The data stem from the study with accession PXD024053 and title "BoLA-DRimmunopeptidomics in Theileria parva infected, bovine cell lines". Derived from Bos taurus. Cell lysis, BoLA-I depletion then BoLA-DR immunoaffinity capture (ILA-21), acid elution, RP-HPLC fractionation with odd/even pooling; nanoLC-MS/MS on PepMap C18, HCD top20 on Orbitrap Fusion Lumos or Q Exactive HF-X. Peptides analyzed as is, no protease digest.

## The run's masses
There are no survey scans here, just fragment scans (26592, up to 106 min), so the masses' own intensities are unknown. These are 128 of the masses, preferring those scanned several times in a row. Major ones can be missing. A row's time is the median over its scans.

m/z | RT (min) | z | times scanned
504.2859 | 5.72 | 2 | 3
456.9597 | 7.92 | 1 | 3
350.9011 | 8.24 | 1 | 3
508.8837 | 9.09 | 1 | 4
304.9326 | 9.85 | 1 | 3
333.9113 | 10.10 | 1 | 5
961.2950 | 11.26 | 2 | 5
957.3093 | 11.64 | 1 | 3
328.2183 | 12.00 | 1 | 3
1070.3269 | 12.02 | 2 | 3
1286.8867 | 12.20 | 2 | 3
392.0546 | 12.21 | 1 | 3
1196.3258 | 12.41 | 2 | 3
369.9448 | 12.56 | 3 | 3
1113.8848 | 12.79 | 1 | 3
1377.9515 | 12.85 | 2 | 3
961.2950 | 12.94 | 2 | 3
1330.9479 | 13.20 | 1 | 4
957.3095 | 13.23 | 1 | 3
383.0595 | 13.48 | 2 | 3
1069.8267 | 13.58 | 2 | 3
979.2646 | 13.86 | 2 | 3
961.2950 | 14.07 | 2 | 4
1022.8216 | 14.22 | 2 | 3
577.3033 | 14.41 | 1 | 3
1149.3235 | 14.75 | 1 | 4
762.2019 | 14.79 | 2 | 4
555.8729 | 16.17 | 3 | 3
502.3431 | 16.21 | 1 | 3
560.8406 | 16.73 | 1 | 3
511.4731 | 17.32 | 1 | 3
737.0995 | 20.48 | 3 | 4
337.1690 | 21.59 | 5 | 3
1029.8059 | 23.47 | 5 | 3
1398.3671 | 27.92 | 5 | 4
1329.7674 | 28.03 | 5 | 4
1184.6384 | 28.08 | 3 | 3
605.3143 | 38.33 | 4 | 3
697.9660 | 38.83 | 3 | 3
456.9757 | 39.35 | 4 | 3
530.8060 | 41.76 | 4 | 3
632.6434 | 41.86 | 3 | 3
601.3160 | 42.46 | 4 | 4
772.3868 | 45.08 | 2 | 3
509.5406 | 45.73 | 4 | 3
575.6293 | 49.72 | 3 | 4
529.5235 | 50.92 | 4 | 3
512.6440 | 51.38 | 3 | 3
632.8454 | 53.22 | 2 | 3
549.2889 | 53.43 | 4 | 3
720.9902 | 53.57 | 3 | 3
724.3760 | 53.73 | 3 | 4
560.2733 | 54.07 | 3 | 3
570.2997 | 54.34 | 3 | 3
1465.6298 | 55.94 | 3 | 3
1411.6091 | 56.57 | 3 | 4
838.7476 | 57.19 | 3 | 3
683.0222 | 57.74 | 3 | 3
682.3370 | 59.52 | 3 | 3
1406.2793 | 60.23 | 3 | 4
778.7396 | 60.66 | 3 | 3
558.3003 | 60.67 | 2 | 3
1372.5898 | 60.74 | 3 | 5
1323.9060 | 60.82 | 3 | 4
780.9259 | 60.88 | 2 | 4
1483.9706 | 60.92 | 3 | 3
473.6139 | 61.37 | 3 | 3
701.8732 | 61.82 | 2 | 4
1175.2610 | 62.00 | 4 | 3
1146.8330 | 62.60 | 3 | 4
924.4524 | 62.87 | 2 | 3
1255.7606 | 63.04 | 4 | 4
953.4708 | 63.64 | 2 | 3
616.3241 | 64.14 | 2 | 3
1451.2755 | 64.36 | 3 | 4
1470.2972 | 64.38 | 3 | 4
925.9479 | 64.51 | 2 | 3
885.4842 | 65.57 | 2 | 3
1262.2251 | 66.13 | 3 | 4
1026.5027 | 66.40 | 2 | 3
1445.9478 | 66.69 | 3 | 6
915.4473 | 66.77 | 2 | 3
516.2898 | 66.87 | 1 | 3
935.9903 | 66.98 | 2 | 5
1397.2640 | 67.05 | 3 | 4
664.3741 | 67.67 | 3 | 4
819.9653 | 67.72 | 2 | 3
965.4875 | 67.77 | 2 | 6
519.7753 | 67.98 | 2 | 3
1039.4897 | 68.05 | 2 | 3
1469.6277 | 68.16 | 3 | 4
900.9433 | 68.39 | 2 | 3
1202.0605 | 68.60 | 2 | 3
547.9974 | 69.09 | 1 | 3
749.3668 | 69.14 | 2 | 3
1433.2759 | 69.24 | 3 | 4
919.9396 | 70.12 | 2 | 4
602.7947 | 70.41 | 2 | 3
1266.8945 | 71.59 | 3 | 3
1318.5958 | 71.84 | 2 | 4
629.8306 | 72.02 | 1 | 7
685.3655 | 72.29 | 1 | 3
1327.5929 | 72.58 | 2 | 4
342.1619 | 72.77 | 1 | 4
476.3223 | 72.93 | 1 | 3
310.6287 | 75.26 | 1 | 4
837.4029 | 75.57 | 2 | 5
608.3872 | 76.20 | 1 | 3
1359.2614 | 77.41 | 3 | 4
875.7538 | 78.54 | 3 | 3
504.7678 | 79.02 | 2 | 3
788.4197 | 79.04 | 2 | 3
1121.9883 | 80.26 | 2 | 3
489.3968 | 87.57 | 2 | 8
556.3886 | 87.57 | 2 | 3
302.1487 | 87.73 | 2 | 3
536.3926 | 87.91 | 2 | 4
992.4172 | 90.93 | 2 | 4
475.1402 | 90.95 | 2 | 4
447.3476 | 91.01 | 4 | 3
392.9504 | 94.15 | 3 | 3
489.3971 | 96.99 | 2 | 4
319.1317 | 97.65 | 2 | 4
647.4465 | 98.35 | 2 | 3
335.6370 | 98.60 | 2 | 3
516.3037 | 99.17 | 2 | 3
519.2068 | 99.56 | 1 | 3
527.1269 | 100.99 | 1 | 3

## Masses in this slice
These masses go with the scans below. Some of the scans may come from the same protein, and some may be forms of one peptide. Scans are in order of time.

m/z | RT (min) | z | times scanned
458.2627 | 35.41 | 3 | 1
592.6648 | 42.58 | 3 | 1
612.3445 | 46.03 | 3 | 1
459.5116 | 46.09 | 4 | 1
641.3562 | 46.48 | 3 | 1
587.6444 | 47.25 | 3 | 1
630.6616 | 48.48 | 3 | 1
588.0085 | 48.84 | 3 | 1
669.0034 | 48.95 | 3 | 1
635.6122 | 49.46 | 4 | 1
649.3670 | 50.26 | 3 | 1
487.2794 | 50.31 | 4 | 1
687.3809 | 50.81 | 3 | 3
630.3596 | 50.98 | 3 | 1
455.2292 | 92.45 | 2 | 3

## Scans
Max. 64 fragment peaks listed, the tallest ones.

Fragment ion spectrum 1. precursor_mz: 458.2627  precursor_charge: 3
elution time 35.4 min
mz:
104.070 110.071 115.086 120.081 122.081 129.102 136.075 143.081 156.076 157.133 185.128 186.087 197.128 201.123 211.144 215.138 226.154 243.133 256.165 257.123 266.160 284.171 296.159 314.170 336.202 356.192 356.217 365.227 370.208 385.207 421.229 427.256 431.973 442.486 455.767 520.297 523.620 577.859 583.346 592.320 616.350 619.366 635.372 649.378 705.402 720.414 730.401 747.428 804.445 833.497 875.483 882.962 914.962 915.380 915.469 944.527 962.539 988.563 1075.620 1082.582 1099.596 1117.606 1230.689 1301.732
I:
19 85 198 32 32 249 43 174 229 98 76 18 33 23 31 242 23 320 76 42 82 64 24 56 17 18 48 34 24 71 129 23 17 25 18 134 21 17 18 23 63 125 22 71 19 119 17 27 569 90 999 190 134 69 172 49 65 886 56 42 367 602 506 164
Potential peptides: {"AALEIAGQVVHKH": "firm"}
Source protein: Intercellular adhesion molecule 1 (ICAM1, Q95132)
Matched peaks: {"y1+ +H": 156.076, "y2+ +K": 284.171, "y3+ +H": 421.229, "y4+ +V": 520.297, "y5+ +V": 619.366, "y6+ +Q": 747.428, "y7+ +G": 804.445, "y8+ +A": 875.483, "y9+ +I": 988.563, "y10+ +E": 1117.606, "y11+ +L": 1230.689, "y12+ +A": 1301.732, "b2+ +AA": 143.081, "b3+ +L": 256.165, "b4+ +E": 385.207, "y2-H2O+": 266.160, "y6-NH3+": 730.401, "y10-H2O+": 1099.596, "a2+": 115.086, "internal AL-CO": 157.133, "internal AL": 185.128, "internal GQ": 186.087, "internal LE-CO": 215.138, "internal LE": 243.133, "internal AGQ": 257.123, "internal ALE-H2O": 296.159, "internal ALE": 314.170, "internal VVH": 336.202, "internal AGQV": 356.192, "internal LEI": 356.217, "internal VHK": 365.227, "internal IAGQ": 370.208, "internal ALEI": 427.256, "immonium H": 110.071}

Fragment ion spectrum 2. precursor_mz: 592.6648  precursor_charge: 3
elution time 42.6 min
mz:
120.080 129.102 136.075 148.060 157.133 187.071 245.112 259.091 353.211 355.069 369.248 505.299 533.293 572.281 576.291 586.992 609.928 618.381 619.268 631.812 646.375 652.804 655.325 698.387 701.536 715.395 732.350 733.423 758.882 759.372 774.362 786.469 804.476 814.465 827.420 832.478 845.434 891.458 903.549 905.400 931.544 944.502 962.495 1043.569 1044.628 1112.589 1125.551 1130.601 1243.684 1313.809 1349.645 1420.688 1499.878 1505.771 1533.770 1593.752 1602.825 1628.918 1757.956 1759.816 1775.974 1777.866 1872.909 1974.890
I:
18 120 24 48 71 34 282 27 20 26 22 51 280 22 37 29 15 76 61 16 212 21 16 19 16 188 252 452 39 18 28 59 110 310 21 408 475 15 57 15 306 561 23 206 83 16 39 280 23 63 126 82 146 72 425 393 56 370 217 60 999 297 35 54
Potential peptides: {"APRAHLSVVLLRGEEE": "firm"}
Source protein: Intercellular adhesion molecule 1 (ICAM1, Q95132) (or a close relative)
Matched peaks: {"y1+ +E": 148.060, "y5+": 619.268, "y6+ +L": 732.350, "y7+ +L": 845.434, "y8+ +V": 944.502, "y9+ +V": 1043.569, "y10+ +S": 1130.601, "y11+ +L": 1243.684, "b5+": 533.293, "b6+ +L": 646.375, "b8+ +SV": 832.478, "b9+ +V": 931.544, "b10+ +L": 1044.628, "b12+ +LR": 1313.809, "b14+ +GE": 1499.878, "b15+ +E": 1628.918, "y2-H2O+": 259.091, "y7-H2O+": 827.420, "y10-H2O+": 1112.589, "b7-H2O+": 715.395, "b8-H2O+": 814.465, "a5+": 505.299, "a6+": 618.381, "a8+": 804.476, "a9+": 903.549, "precursor-NH3+++": 586.992, "precursor+": 1775.974, "internal GE": 187.071}
Probably mixed in: AISHYAMMKKMQLPE (3+, m/z 593.30): y2+ 245.112, b5+ 572.281, b7+ 774.362, b8+ 905.400, b12+ 1420.688, b13+ 1533.770, y13+ 1593.752

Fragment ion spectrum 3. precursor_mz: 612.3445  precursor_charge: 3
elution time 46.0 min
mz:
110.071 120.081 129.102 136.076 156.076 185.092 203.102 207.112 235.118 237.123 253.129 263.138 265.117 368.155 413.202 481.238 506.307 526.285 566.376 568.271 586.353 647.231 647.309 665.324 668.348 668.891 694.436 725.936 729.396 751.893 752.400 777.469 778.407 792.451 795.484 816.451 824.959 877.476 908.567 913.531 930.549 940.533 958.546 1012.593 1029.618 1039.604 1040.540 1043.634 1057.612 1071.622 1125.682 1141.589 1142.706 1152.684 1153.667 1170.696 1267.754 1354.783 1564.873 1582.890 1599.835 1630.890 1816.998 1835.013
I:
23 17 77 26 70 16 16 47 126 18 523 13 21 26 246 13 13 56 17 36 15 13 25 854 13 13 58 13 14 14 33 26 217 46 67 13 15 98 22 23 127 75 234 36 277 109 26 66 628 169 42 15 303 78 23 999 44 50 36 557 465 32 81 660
Potential peptides: {"APRKLQTYVLPSIDPH": "firm"}
Source protein: Intercellular adhesion molecule 1 (ICAM1, Q95132)
Matched peaks: {"y1+ +H": 156.076, "y2+ +P": 253.129, "y3+ +D": 368.155, "y4+ +I": 481.238, "y5+ +S": 568.271, "y6+ +P": 665.324, "y7+ +L": 778.407, "y8+ +V": 877.476, "y9+ +Y": 1040.540, "y10+ +T": 1141.589, "b5+": 566.376, "b6+ +Q": 694.436, "b7+ +T": 795.484, "b8+ +Y": 958.546, "b9+ +V": 1057.612, "b10+ +L": 1170.696, "b11+ +P": 1267.754, "b12+ +S": 1354.783, "b14+ +ID": 1582.890, "y2-H2O+": 235.118, "y6-H2O+": 647.309, "y14-H2O++": 824.959, "b7-H2O+": 777.469, "b8-H2O+": 940.533, "b9-H2O+": 1039.604, "b10-H2O+": 1152.684, "b10-NH3+": 1153.667, "b12-H2O++": 668.891, "b14-H2O+": 1564.873, "a8+": 930.549, "a9+": 1029.618, "a10+": 1142.706, "precursor+": 1835.013, "internal PS": 185.092, "internal TY-CO": 237.123, "internal YV": 263.138, "internal TY": 265.117, "internal PSID": 413.202, "immonium H": 110.071, "immonium Y": 136.076}

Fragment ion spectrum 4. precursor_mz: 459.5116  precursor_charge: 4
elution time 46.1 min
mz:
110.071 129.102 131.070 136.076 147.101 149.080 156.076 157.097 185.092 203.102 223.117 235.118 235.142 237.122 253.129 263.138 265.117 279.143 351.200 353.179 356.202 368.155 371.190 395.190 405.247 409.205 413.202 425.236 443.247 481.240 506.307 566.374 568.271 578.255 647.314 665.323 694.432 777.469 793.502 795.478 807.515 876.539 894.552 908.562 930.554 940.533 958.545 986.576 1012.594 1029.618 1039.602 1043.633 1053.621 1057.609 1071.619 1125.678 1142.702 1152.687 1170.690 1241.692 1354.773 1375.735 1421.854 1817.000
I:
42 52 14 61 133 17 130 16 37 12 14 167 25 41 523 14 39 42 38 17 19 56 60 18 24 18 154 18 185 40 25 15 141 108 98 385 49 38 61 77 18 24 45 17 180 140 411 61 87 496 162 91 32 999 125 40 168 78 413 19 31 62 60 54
Same neutral mass as scan 3, in a different charge state and at about the same time. Recurring here: scan 3's b10+, b12+, y1+, y2+, y3+, y4+, y5+ and y6+.
Potential peptides: {"APRKLQTYVLPSIDPH": "firm"}
Source protein: Intercellular adhesion molecule 1 (ICAM1, Q95132)
Matched peaks: {"y1+ +H": 156.076, "y2+ +P": 253.129, "y3+ +D": 368.155, "y4+ +I": 481.240, "y5+ +S": 568.271, "y6+ +P": 665.323, "b5+": 566.374, "b6+ +Q": 694.432, "b7+ +T": 795.478, "b8+ +Y": 958.545, "b9+ +V": 1057.609, "b10+ +L": 1170.690, "b12+ +PS": 1354.773, "y2-H2O+": 235.118, "y6-H2O+": 647.314, "b7-H2O+": 777.469, "b8-H2O+": 940.533, "b9-H2O+": 1039.602, "b10-H2O+": 1152.687, "a8+": 930.554, "a9+": 1029.618, "a10+": 1142.702, "internal PS-CO": 157.097, "internal PS": 185.092, "internal YV-CO": 235.142, "internal TY-CO": 237.122, "internal YV": 263.138, "internal TY": 265.117, "internal PSID": 413.202, "immonium H": 110.071, "immonium Y": 136.076}

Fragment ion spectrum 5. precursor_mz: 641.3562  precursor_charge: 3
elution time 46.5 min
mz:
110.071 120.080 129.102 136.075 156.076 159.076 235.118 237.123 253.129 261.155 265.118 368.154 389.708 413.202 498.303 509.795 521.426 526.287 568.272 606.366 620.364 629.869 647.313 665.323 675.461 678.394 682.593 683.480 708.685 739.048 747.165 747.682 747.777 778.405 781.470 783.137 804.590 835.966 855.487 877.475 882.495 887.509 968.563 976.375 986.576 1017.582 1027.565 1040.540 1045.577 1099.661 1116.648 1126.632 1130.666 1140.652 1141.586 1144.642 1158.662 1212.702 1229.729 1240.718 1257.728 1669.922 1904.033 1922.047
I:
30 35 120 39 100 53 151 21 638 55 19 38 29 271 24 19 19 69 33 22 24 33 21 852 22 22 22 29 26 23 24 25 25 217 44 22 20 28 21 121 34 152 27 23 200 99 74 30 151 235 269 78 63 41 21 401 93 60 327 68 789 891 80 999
Compared with scan 4, this peptide measures about 87.03 Da heavier. Recurring here: scan 4's y1+, y2+, y3+, y5+ and y6+. Moved by the same mass: that scan's b6+ to 781.470 (b7+ here), b8+ to 1045.577 (b9+ here), b9+ to 1144.642 (b10+ here), b10+ to 1257.728 (b11+ here).
Potential peptides: {"SAPRKLQTYVLPSIDPH": "firm"}
Source protein: Intercellular adhesion molecule 1 (ICAM1, Q95132)
Matched peaks: {"y1+ +H": 156.076, "y2+ +P": 253.129, "y3+ +D": 368.154, "y5+ +SI": 568.272, "y6+ +P": 665.323, "y7+ +L": 778.405, "y7++": 389.708, "y8+ +V": 877.475, "y9+ +Y": 1040.540, "y10+ +T": 1141.586, "y15++": 882.495, "b2+ +SA": 159.076, "b7+": 781.470, "b9+ +TY": 1045.577, "b10+ +V": 1144.642, "b11+ +L": 1257.728, "b15+": 1669.922, "y2-H2O+": 235.118, "y6-H2O+": 647.313, "b9-H2O+": 1027.565, "b10-H2O+": 1126.632, "b11-H2O++": 620.364, "a9+": 1017.582, "a10+": 1116.648, "a11+": 1229.729, "precursor+": 1922.047, "internal TY-CO": 237.123, "internal TY": 265.118, "internal PSID": 413.202, "immonium H": 110.071, "immonium Y": 136.075}

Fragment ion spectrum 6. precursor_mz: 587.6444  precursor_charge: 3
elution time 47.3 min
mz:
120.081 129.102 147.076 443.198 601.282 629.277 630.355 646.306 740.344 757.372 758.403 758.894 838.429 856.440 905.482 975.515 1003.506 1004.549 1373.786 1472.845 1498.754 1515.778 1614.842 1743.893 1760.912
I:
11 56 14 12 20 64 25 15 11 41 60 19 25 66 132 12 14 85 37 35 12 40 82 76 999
Potential peptides: {"RGDNWKVFQLRDVQ": "firm"}
Source protein: Intercellular adhesion molecule 1 (ICAM1, Q95132)
Matched peaks: {"y1+ +Q": 147.076, "y5+": 630.355, "y7+ +FQ": 905.482, "y8+ +V": 1004.549, "b4+": 443.198, "b5+ +W": 629.277, "b6+ +K": 757.372, "b7+ +V": 856.440, "b8+ +F": 1003.506, "b12+": 1515.778, "b13+ +V": 1614.842, "b6-NH3+": 740.344, "b7-H2O+": 838.429, "b12-NH3+": 1498.754, "a5+": 601.282, "a8+": 975.515, "precursor+": 1760.912, "immonium F": 120.081}

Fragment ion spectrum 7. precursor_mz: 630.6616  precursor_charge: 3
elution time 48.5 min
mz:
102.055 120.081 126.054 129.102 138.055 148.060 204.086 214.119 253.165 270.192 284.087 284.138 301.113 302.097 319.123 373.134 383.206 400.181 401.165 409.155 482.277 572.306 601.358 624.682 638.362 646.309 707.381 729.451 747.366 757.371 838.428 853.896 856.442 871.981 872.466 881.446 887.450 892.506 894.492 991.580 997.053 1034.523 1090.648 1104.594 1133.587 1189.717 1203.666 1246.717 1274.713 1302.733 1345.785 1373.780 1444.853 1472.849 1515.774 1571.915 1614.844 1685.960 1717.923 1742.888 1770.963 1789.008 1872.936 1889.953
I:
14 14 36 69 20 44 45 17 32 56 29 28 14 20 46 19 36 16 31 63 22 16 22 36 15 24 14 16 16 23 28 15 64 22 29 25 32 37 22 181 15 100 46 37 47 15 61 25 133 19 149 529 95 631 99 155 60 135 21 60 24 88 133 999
Compared with scan 6, this peptide measures about 129.05 Da heavier. Shared peaks include that scan's b6+, b7+, b12+ and b13+. Moved by the same mass: scan 6's y7+ to 1034.523 (y8+ here), y8+ to 1133.587 (y9+ here).
Potential peptides: {"RGDNWKVFQLRDVQE": "good"}
Source protein: Intercellular adhesion molecule 1 (ICAM1, Q95132)
Matched peaks: {"y1+ +E": 148.060, "y5+": 646.309, "y7+ +QL": 887.450, "y8+ +F": 1034.523, "y9+ +V": 1133.587, "b6+": 757.371, "b7+ +V": 856.442, "b12+": 1515.774, "b13+ +V": 1614.844, "b14+ +Q": 1742.888, "b7-H2O+": 838.428, "precursor+": 1889.953, "immonium E": 102.055, "immonium F": 120.081}
Probably mixed in: LRPPHKYVPWVVVNGE (3+, m/z 630.69): b2+ 270.192, y3+ 319.123, b5+ 601.358, b6+ 729.451, b7+ 892.506, b8+ 991.580, b10+ 1274.713, b11+ 1373.780, b12+ 1472.849, b13+ 1571.915, b14+ 1685.960

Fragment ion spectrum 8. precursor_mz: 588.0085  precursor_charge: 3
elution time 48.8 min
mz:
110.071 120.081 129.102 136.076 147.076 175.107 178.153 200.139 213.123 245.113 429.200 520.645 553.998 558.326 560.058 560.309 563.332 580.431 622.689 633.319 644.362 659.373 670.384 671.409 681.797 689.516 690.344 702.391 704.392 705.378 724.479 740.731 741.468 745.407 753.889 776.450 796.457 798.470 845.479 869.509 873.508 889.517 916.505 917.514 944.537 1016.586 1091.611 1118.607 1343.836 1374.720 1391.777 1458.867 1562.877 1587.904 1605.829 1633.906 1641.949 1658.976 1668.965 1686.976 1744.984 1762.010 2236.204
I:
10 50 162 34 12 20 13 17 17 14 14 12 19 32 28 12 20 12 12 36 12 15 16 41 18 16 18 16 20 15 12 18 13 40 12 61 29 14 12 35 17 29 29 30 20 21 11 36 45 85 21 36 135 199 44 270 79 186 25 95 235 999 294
Potential peptides: {"KAAVTSLFAKVKVDEVG": "firm"}
Source protein: Hemoglobin fetal subunit beta (P02081) (or a close relative)
Matched peaks: {"y2+ +VG": 175.107, "y7+": 745.407, "y8+ +K": 873.508, "y9+ +A": 944.537, "y10+ +F": 1091.611, "y15+": 1562.877, "y16+ +A": 1633.906, "b2+ +KA": 200.139, "b6+": 558.326, "b7+ +L": 671.409, "b9+ +FA": 889.517, "b13+": 1343.836, "b14+ +D": 1458.867, "b15+ +E": 1587.904, "b16+ +V": 1686.976, "b16-H2O+": 1668.965, "a16+": 1658.976, "precursor+": 1762.010, "immonium F": 120.081}

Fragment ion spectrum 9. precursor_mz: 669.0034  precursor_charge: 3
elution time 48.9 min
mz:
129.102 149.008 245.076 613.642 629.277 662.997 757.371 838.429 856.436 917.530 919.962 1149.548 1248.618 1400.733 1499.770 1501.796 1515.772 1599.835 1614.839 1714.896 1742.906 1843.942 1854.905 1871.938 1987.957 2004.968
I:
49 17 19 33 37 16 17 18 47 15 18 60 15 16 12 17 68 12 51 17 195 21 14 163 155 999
Against scan 7, this peptide measures about 115.03 Da heavier. Recurring here: scan 7's b6+, b7+, b12+, b13+ and b14+. Shifted by that mass: that scan's y8+ to 1149.548 (y9+ here), y9+ to 1248.618 (y10+ here).
Potential peptides: {"RGDNWKVFQLRDVQED": "firm"}
Source protein: Intercellular adhesion molecule 1 (ICAM1, Q95132)
Matched peaks: {"y9+": 1149.548, "y10+ +V": 1248.618, "b5+": 629.277, "b6+ +K": 757.371, "b7+ +V": 856.436, "b11+": 1400.733, "b12+ +D": 1515.772, "b13+ +V": 1614.839, "b14+ +Q": 1742.906, "b15+ +E": 1871.938, "y2-H2O+": 245.076, "b7-H2O+": 838.429, "b15-NH3+": 1854.905, "a14+": 1714.896, "a15+": 1843.942, "precursor-H2O+++": 662.997, "precursor+": 2004.968}

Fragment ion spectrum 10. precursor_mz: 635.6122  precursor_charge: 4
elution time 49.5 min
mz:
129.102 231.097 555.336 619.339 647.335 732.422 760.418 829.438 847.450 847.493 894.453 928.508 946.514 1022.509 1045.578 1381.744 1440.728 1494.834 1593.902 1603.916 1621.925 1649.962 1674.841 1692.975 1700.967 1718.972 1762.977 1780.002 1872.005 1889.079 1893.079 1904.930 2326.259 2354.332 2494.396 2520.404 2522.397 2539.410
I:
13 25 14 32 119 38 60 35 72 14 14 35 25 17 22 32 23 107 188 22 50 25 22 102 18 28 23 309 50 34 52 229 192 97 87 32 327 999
Potential peptides: {"GGAPRAHLSVVLLRGEEELGRQPV-(amid)": "good"}
Source protein: Intercellular adhesion molecule 1 (ICAM1, Q95132)
Matched peaks: {"y5+": 555.336, "y12+": 1381.744, "y13+ +L": 1494.834, "y14+ +V": 1593.902, "y15+ +V": 1692.975, "y16+ +S": 1780.002, "y17+ +L": 1893.079, "y21+": 2354.332, "b7+": 647.335, "b8+ +L": 760.418, "b9+ +S": 847.450, "b10+ +V": 946.514, "b11+ +V": 1045.578, "b18+": 1872.005, "b22+": 2326.259, "y16-NH3+": 1762.977, "b9-H2O+": 829.438, "b10-H2O+": 928.508, "a7+": 619.339, "a8+": 732.422, "precursor+": 2539.410}

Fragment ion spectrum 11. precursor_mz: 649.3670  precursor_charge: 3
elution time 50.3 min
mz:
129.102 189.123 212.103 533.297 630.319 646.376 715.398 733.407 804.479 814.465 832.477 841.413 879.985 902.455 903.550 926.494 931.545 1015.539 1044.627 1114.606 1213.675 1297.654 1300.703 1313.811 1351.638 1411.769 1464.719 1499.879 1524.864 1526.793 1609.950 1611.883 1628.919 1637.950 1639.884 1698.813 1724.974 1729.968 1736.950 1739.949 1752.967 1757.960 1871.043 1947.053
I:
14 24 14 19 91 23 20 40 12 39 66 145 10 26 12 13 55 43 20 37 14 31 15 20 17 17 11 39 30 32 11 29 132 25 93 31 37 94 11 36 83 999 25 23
Against scan 2, the neutral mass is about 170.11 Da heavier. Recurring here: scan 2's b5+, b6+, b8+, b9+, b10+, b12+, b14+ and b15+. Moved by the same mass: scan 2's y6+ to 902.455 (y8+ here), y7+ to 1015.539 (y9+ here), y8+ to 1114.606 (y10+ here), y9+ to 1213.675 (y11+ here), y10+ to 1300.703 (y12+ here).
Potential peptides: {"APRAHLSVVLLRGEEELG": "firm"}
Source protein: Intercellular adhesion molecule 1 (ICAM1, Q95132) (or a close relative)
Matched peaks: {"y2+ +LG": 189.123, "y8+": 902.455, "y9+ +L": 1015.539, "y10+ +V": 1114.606, "y11+ +V": 1213.675, "y12+ +S": 1300.703, "b5+": 533.297, "b6+ +L": 646.376, "b7+ +S": 733.407, "b8+ +V": 832.477, "b9+ +V": 931.545, "b10+ +L": 1044.627, "b12+ +LR": 1313.811, "b14+ +GE": 1499.879, "b15+ +E": 1628.919, "b16+ +E": 1757.960, "b17+ +L": 1871.043, "b7-H2O+": 715.398, "b8-H2O+": 814.465, "b15-NH3+": 1611.883, "b16-H2O+": 1739.949, "a8+": 804.479, "a9+": 903.550, "a16+": 1729.968}

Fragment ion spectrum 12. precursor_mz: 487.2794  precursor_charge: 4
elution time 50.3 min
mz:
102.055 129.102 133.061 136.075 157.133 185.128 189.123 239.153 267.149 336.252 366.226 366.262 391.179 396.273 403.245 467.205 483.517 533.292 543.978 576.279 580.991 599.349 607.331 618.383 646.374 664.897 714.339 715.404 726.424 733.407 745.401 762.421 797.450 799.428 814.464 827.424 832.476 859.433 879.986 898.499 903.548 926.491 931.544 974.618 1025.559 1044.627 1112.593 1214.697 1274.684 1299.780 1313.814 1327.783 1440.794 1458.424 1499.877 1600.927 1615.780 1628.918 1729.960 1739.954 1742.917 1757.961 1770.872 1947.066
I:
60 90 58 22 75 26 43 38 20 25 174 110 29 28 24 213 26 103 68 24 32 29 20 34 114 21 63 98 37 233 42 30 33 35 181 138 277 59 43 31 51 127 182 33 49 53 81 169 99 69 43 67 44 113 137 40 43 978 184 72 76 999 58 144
The same neutral mass as scan 11, in a different charge state and at about the same time. Shared peaks include scan 11's b8+, b9+, b10+, b12+, b14+, b15+, b16+ and y2+.
Potential peptides: {"APRAHLSVVLLRGEEELG": "good"}
Source protein: Intercellular adhesion molecule 1 (ICAM1, Q95132) (or a close relative)
Matched peaks: {"y2+ +LG": 189.123, "b5+": 533.292, "b5++": 267.149, "b6+ +L": 646.374, "b7+ +S": 733.407, "b8+ +V": 832.476, "b9+ +V": 931.544, "b10+ +L": 1044.627, "b12+ +LR": 1313.814, "b14+ +GE": 1499.877, "b15+ +E": 1628.918, "b16+ +E": 1757.961, "b7-H2O+": 715.404, "b8-H2O+": 814.464, "b16-H2O+": 1739.954, "a6+": 618.383, "a9+": 903.548, "a15+": 1600.927, "a16+": 1729.960, "immonium E": 102.055}

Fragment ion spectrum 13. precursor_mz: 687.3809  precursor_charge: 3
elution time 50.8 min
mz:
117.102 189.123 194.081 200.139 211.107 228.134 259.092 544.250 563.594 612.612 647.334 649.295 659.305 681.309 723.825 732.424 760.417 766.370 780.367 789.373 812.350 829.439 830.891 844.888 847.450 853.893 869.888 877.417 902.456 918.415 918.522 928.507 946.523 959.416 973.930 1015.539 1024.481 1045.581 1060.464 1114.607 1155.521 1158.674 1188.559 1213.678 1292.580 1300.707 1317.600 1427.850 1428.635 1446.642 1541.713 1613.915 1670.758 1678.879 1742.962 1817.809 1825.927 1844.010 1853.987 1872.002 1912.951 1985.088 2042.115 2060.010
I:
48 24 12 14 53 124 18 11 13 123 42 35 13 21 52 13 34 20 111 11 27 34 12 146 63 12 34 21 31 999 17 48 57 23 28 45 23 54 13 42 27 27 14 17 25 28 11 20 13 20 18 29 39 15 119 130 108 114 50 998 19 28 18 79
Compared with scan 12, this peptide measures about 114.03 Da heavier. Shared peaks include that scan's y2+. Shifted by that mass: scan 12's b5+ to 647.334 (b7+ here), b6+ to 760.417 (b8+ here), b7+ to 847.450 (b9+ here), b8+ to 946.523 (b10+ here), b9+ to 1045.581 (b11+ here).
Potential peptides: {"GGAPRAHLSVVLLRGEEELG": "firm"}
Source protein: Intercellular adhesion molecule 1 (ICAM1, Q95132) (or a close relative)
Matched peaks: {"y2+ +LG": 189.123, "y7+": 789.373, "y8+ +L": 902.456, "y9+ +L": 1015.539, "y10+ +V": 1114.607, "y11+ +V": 1213.678, "y12+ +S": 1300.707, "b7+": 647.334, "b8+ +L": 760.417, "b9+ +S": 847.450, "b10+ +V": 946.523, "b11+ +V": 1045.581, "b12+ +L": 1158.674, "b14+ +LR": 1427.850, "b16+ +GE": 1613.915, "b17+ +E": 1742.962, "b18+ +E": 1872.002, "b19+ +L": 1985.088, "b9-H2O+": 829.439, "b10-H2O+": 928.507, "b18-H2O+": 1853.987, "a8+": 732.424, "a10+": 918.522, "a18+": 1844.010, "internal EE": 259.092}
Probably mixed in: VQPGQNFHMFTKEELEE (3+, m/z 688.32): b2+ 228.134, y7+ 877.417, y8+ 1024.481, y9+ 1155.521, y10+ 1292.580

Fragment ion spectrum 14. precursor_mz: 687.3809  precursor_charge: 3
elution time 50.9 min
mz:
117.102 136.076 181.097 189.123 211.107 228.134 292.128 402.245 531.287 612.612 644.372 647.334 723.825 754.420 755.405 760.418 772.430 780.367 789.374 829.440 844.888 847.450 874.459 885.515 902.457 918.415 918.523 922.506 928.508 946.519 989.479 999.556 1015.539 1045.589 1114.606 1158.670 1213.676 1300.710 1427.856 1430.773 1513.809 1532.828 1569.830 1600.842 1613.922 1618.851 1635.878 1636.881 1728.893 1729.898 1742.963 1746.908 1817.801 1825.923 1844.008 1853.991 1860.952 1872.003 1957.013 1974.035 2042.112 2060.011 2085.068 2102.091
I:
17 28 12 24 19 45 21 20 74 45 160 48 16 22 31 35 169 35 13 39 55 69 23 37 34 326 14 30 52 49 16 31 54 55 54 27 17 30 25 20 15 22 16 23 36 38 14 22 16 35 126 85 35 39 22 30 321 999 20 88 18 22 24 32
The same precursor as scan 13 and at about the same time. The peaks in common include scan 13's b18+, y2+, y7+, y8+, y9+, y10+, y11+ and y12+.
Potential peptides: {"GGAPRAHLSVVLLRGEEELG": "firm"}
Source protein: Intercellular adhesion molecule 1 (ICAM1, Q95132) (or a close relative)
Matched peaks: {"y2+ +LG": 189.123, "y7+": 789.374, "y8+ +L": 902.457, "y9+ +L": 1015.539, "y10+ +V": 1114.606, "y11+ +V": 1213.676, "y12+ +S": 1300.710, "b7+": 647.334, "b8+ +L": 760.418, "b9+ +S": 847.450, "b10+ +V": 946.519, "b11+ +V": 1045.589, "b12+ +L": 1158.670, "b14+ +LR": 1427.856, "b16+ +GE": 1613.922, "b17+ +E": 1742.963, "b18+ +E": 1872.003, "y14-H2O+": 1532.828, "b9-H2O+": 829.440, "b10-H2O+": 928.508, "b18-H2O+": 1853.991, "a10+": 918.523, "a18+": 1844.008}
Probably mixed in: YQQQGRLDKLTVTSQNLQLENLR (4+, m/z 687.12): b2+ 292.128, y3+ 402.245, y4+ 531.287, y5+ 644.372, y6+ 772.430, y7+ 885.515, b8+ 989.479, y8+ 999.556, b12+ 1430.773, b14+ 1618.851, b15+ 1746.908, b16+ 1860.952, b17+ 1974.035, b18+ 2102.091

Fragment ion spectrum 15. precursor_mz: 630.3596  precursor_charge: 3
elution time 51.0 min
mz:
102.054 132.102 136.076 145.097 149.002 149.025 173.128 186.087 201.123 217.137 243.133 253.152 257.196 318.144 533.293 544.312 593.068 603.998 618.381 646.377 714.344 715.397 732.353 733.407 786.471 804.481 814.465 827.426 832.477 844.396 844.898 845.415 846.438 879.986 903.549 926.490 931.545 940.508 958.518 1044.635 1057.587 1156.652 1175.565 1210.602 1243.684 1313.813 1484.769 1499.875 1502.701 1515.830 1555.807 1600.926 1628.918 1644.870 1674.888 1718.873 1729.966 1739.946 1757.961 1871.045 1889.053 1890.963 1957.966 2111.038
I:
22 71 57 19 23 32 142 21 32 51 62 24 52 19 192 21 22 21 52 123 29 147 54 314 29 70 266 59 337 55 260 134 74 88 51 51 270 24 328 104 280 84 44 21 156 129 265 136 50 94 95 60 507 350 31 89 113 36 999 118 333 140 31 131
Compared with scan 11, this peptide measures about 57.02 Da lighter. The peaks in common include that scan's b7+, b8+, b9+, b10+, b12+, b14+, b15+ and b16+. Moved by the same mass: that scan's y2+ to 132.102 (y1+ here), y9+ to 958.518 (y8+ here), y10+ to 1057.587 (y9+ here), y11+ to 1156.652 (y10+ here), y12+ to 1243.684 (y11+ here).
Potential peptides: {"APRAHLSVVLLRGEEEL": "firm"}
Source protein: Intercellular adhesion molecule 1 (ICAM1, Q95132) (or a close relative)
Matched peaks: {"y1+ +L": 132.102, "y6+": 732.353, "y8+ +LL": 958.518, "y9+ +V": 1057.587, "y10+ +V": 1156.652, "y11+ +S": 1243.684, "b5+": 533.293, "b6+ +L": 646.377, "b7+ +S": 733.407, "b8+ +V": 832.477, "b9+ +V": 931.545, "b10+ +L": 1044.635, "b12+ +LR": 1313.813, "b14+ +GE": 1499.875, "b15+ +E": 1628.918, "b16+ +E": 1757.961, "y2-H2O+": 243.133, "y6-H2O+": 714.344, "y7-H2O+": 827.426, "y8-H2O+": 940.508, "b7-H2O+": 715.397, "b8-H2O+": 814.465, "b16-H2O+": 1739.946, "a6+": 618.381, "a8+": 804.481, "a9+": 903.549, "a15+": 1600.926, "a16+": 1729.966, "precursor+": 1889.053, "internal LS-CO": 173.128, "internal LS": 201.123, "immonium E": 102.054}

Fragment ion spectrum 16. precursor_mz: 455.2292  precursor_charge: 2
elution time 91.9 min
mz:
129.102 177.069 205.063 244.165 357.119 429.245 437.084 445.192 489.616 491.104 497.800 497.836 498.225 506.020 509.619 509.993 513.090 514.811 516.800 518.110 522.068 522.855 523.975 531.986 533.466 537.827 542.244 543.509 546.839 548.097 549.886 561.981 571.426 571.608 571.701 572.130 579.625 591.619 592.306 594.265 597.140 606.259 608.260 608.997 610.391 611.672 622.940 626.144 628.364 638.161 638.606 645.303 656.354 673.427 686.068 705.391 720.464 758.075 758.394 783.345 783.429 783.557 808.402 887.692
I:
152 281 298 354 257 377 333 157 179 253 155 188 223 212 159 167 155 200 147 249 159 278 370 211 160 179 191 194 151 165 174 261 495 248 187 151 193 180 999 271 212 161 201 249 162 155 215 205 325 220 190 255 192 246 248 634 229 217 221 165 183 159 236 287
Potential peptides: no confident match

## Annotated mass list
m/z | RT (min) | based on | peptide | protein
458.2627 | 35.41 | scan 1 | AALEIAGQVVHKH | ICAM1
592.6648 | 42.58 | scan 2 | APRAHLSVVLLRGEEE | ICAM1 (or a close relative)
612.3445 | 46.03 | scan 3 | APRKLQTYVLPSIDPH | ICAM1
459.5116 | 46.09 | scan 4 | APRKLQTYVLPSIDPH | ICAM1
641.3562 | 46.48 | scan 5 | SAPRKLQTYVLPSIDPH | ICAM1
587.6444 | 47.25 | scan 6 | RGDNWKVFQLRDVQ | ICAM1
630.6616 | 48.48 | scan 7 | RGDNWKVFQLRDVQE | ICAM1
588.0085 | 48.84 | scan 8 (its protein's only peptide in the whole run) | KAAVTSLFAKVKVDEVG | Hemoglobin fetal subunit beta (P02081) (or a close relative) (rests on one peptide)
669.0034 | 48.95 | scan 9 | RGDNWKVFQLRDVQED | ICAM1
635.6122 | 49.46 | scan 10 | GGAPRAHLSVVLLRGEEELGRQPV-(amid) | ICAM1
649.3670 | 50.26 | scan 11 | APRAHLSVVLLRGEEELG | ICAM1 (or a close relative)
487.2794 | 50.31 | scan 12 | APRAHLSVVLLRGEEELG | ICAM1 (or a close relative)
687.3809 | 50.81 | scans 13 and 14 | GGAPRAHLSVVLLRGEEELG | ICAM1 (or a close relative)
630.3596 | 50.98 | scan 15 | APRAHLSVVLLRGEEEL | ICAM1 (or a close relative)
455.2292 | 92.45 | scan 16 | unknown | -

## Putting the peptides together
- Scans 1, 2, 3, 4, 5, 6, 7, 9, 10, 11, 12, 13, 14 and 15: 11 peptides of Intercellular adhesion molecule 1 (ICAM1, Q95132). These scans cover residues 71-86, 138-161, 204-220 and 371-383 of its 535 residues. 4 of the peptides could also come from a close relative.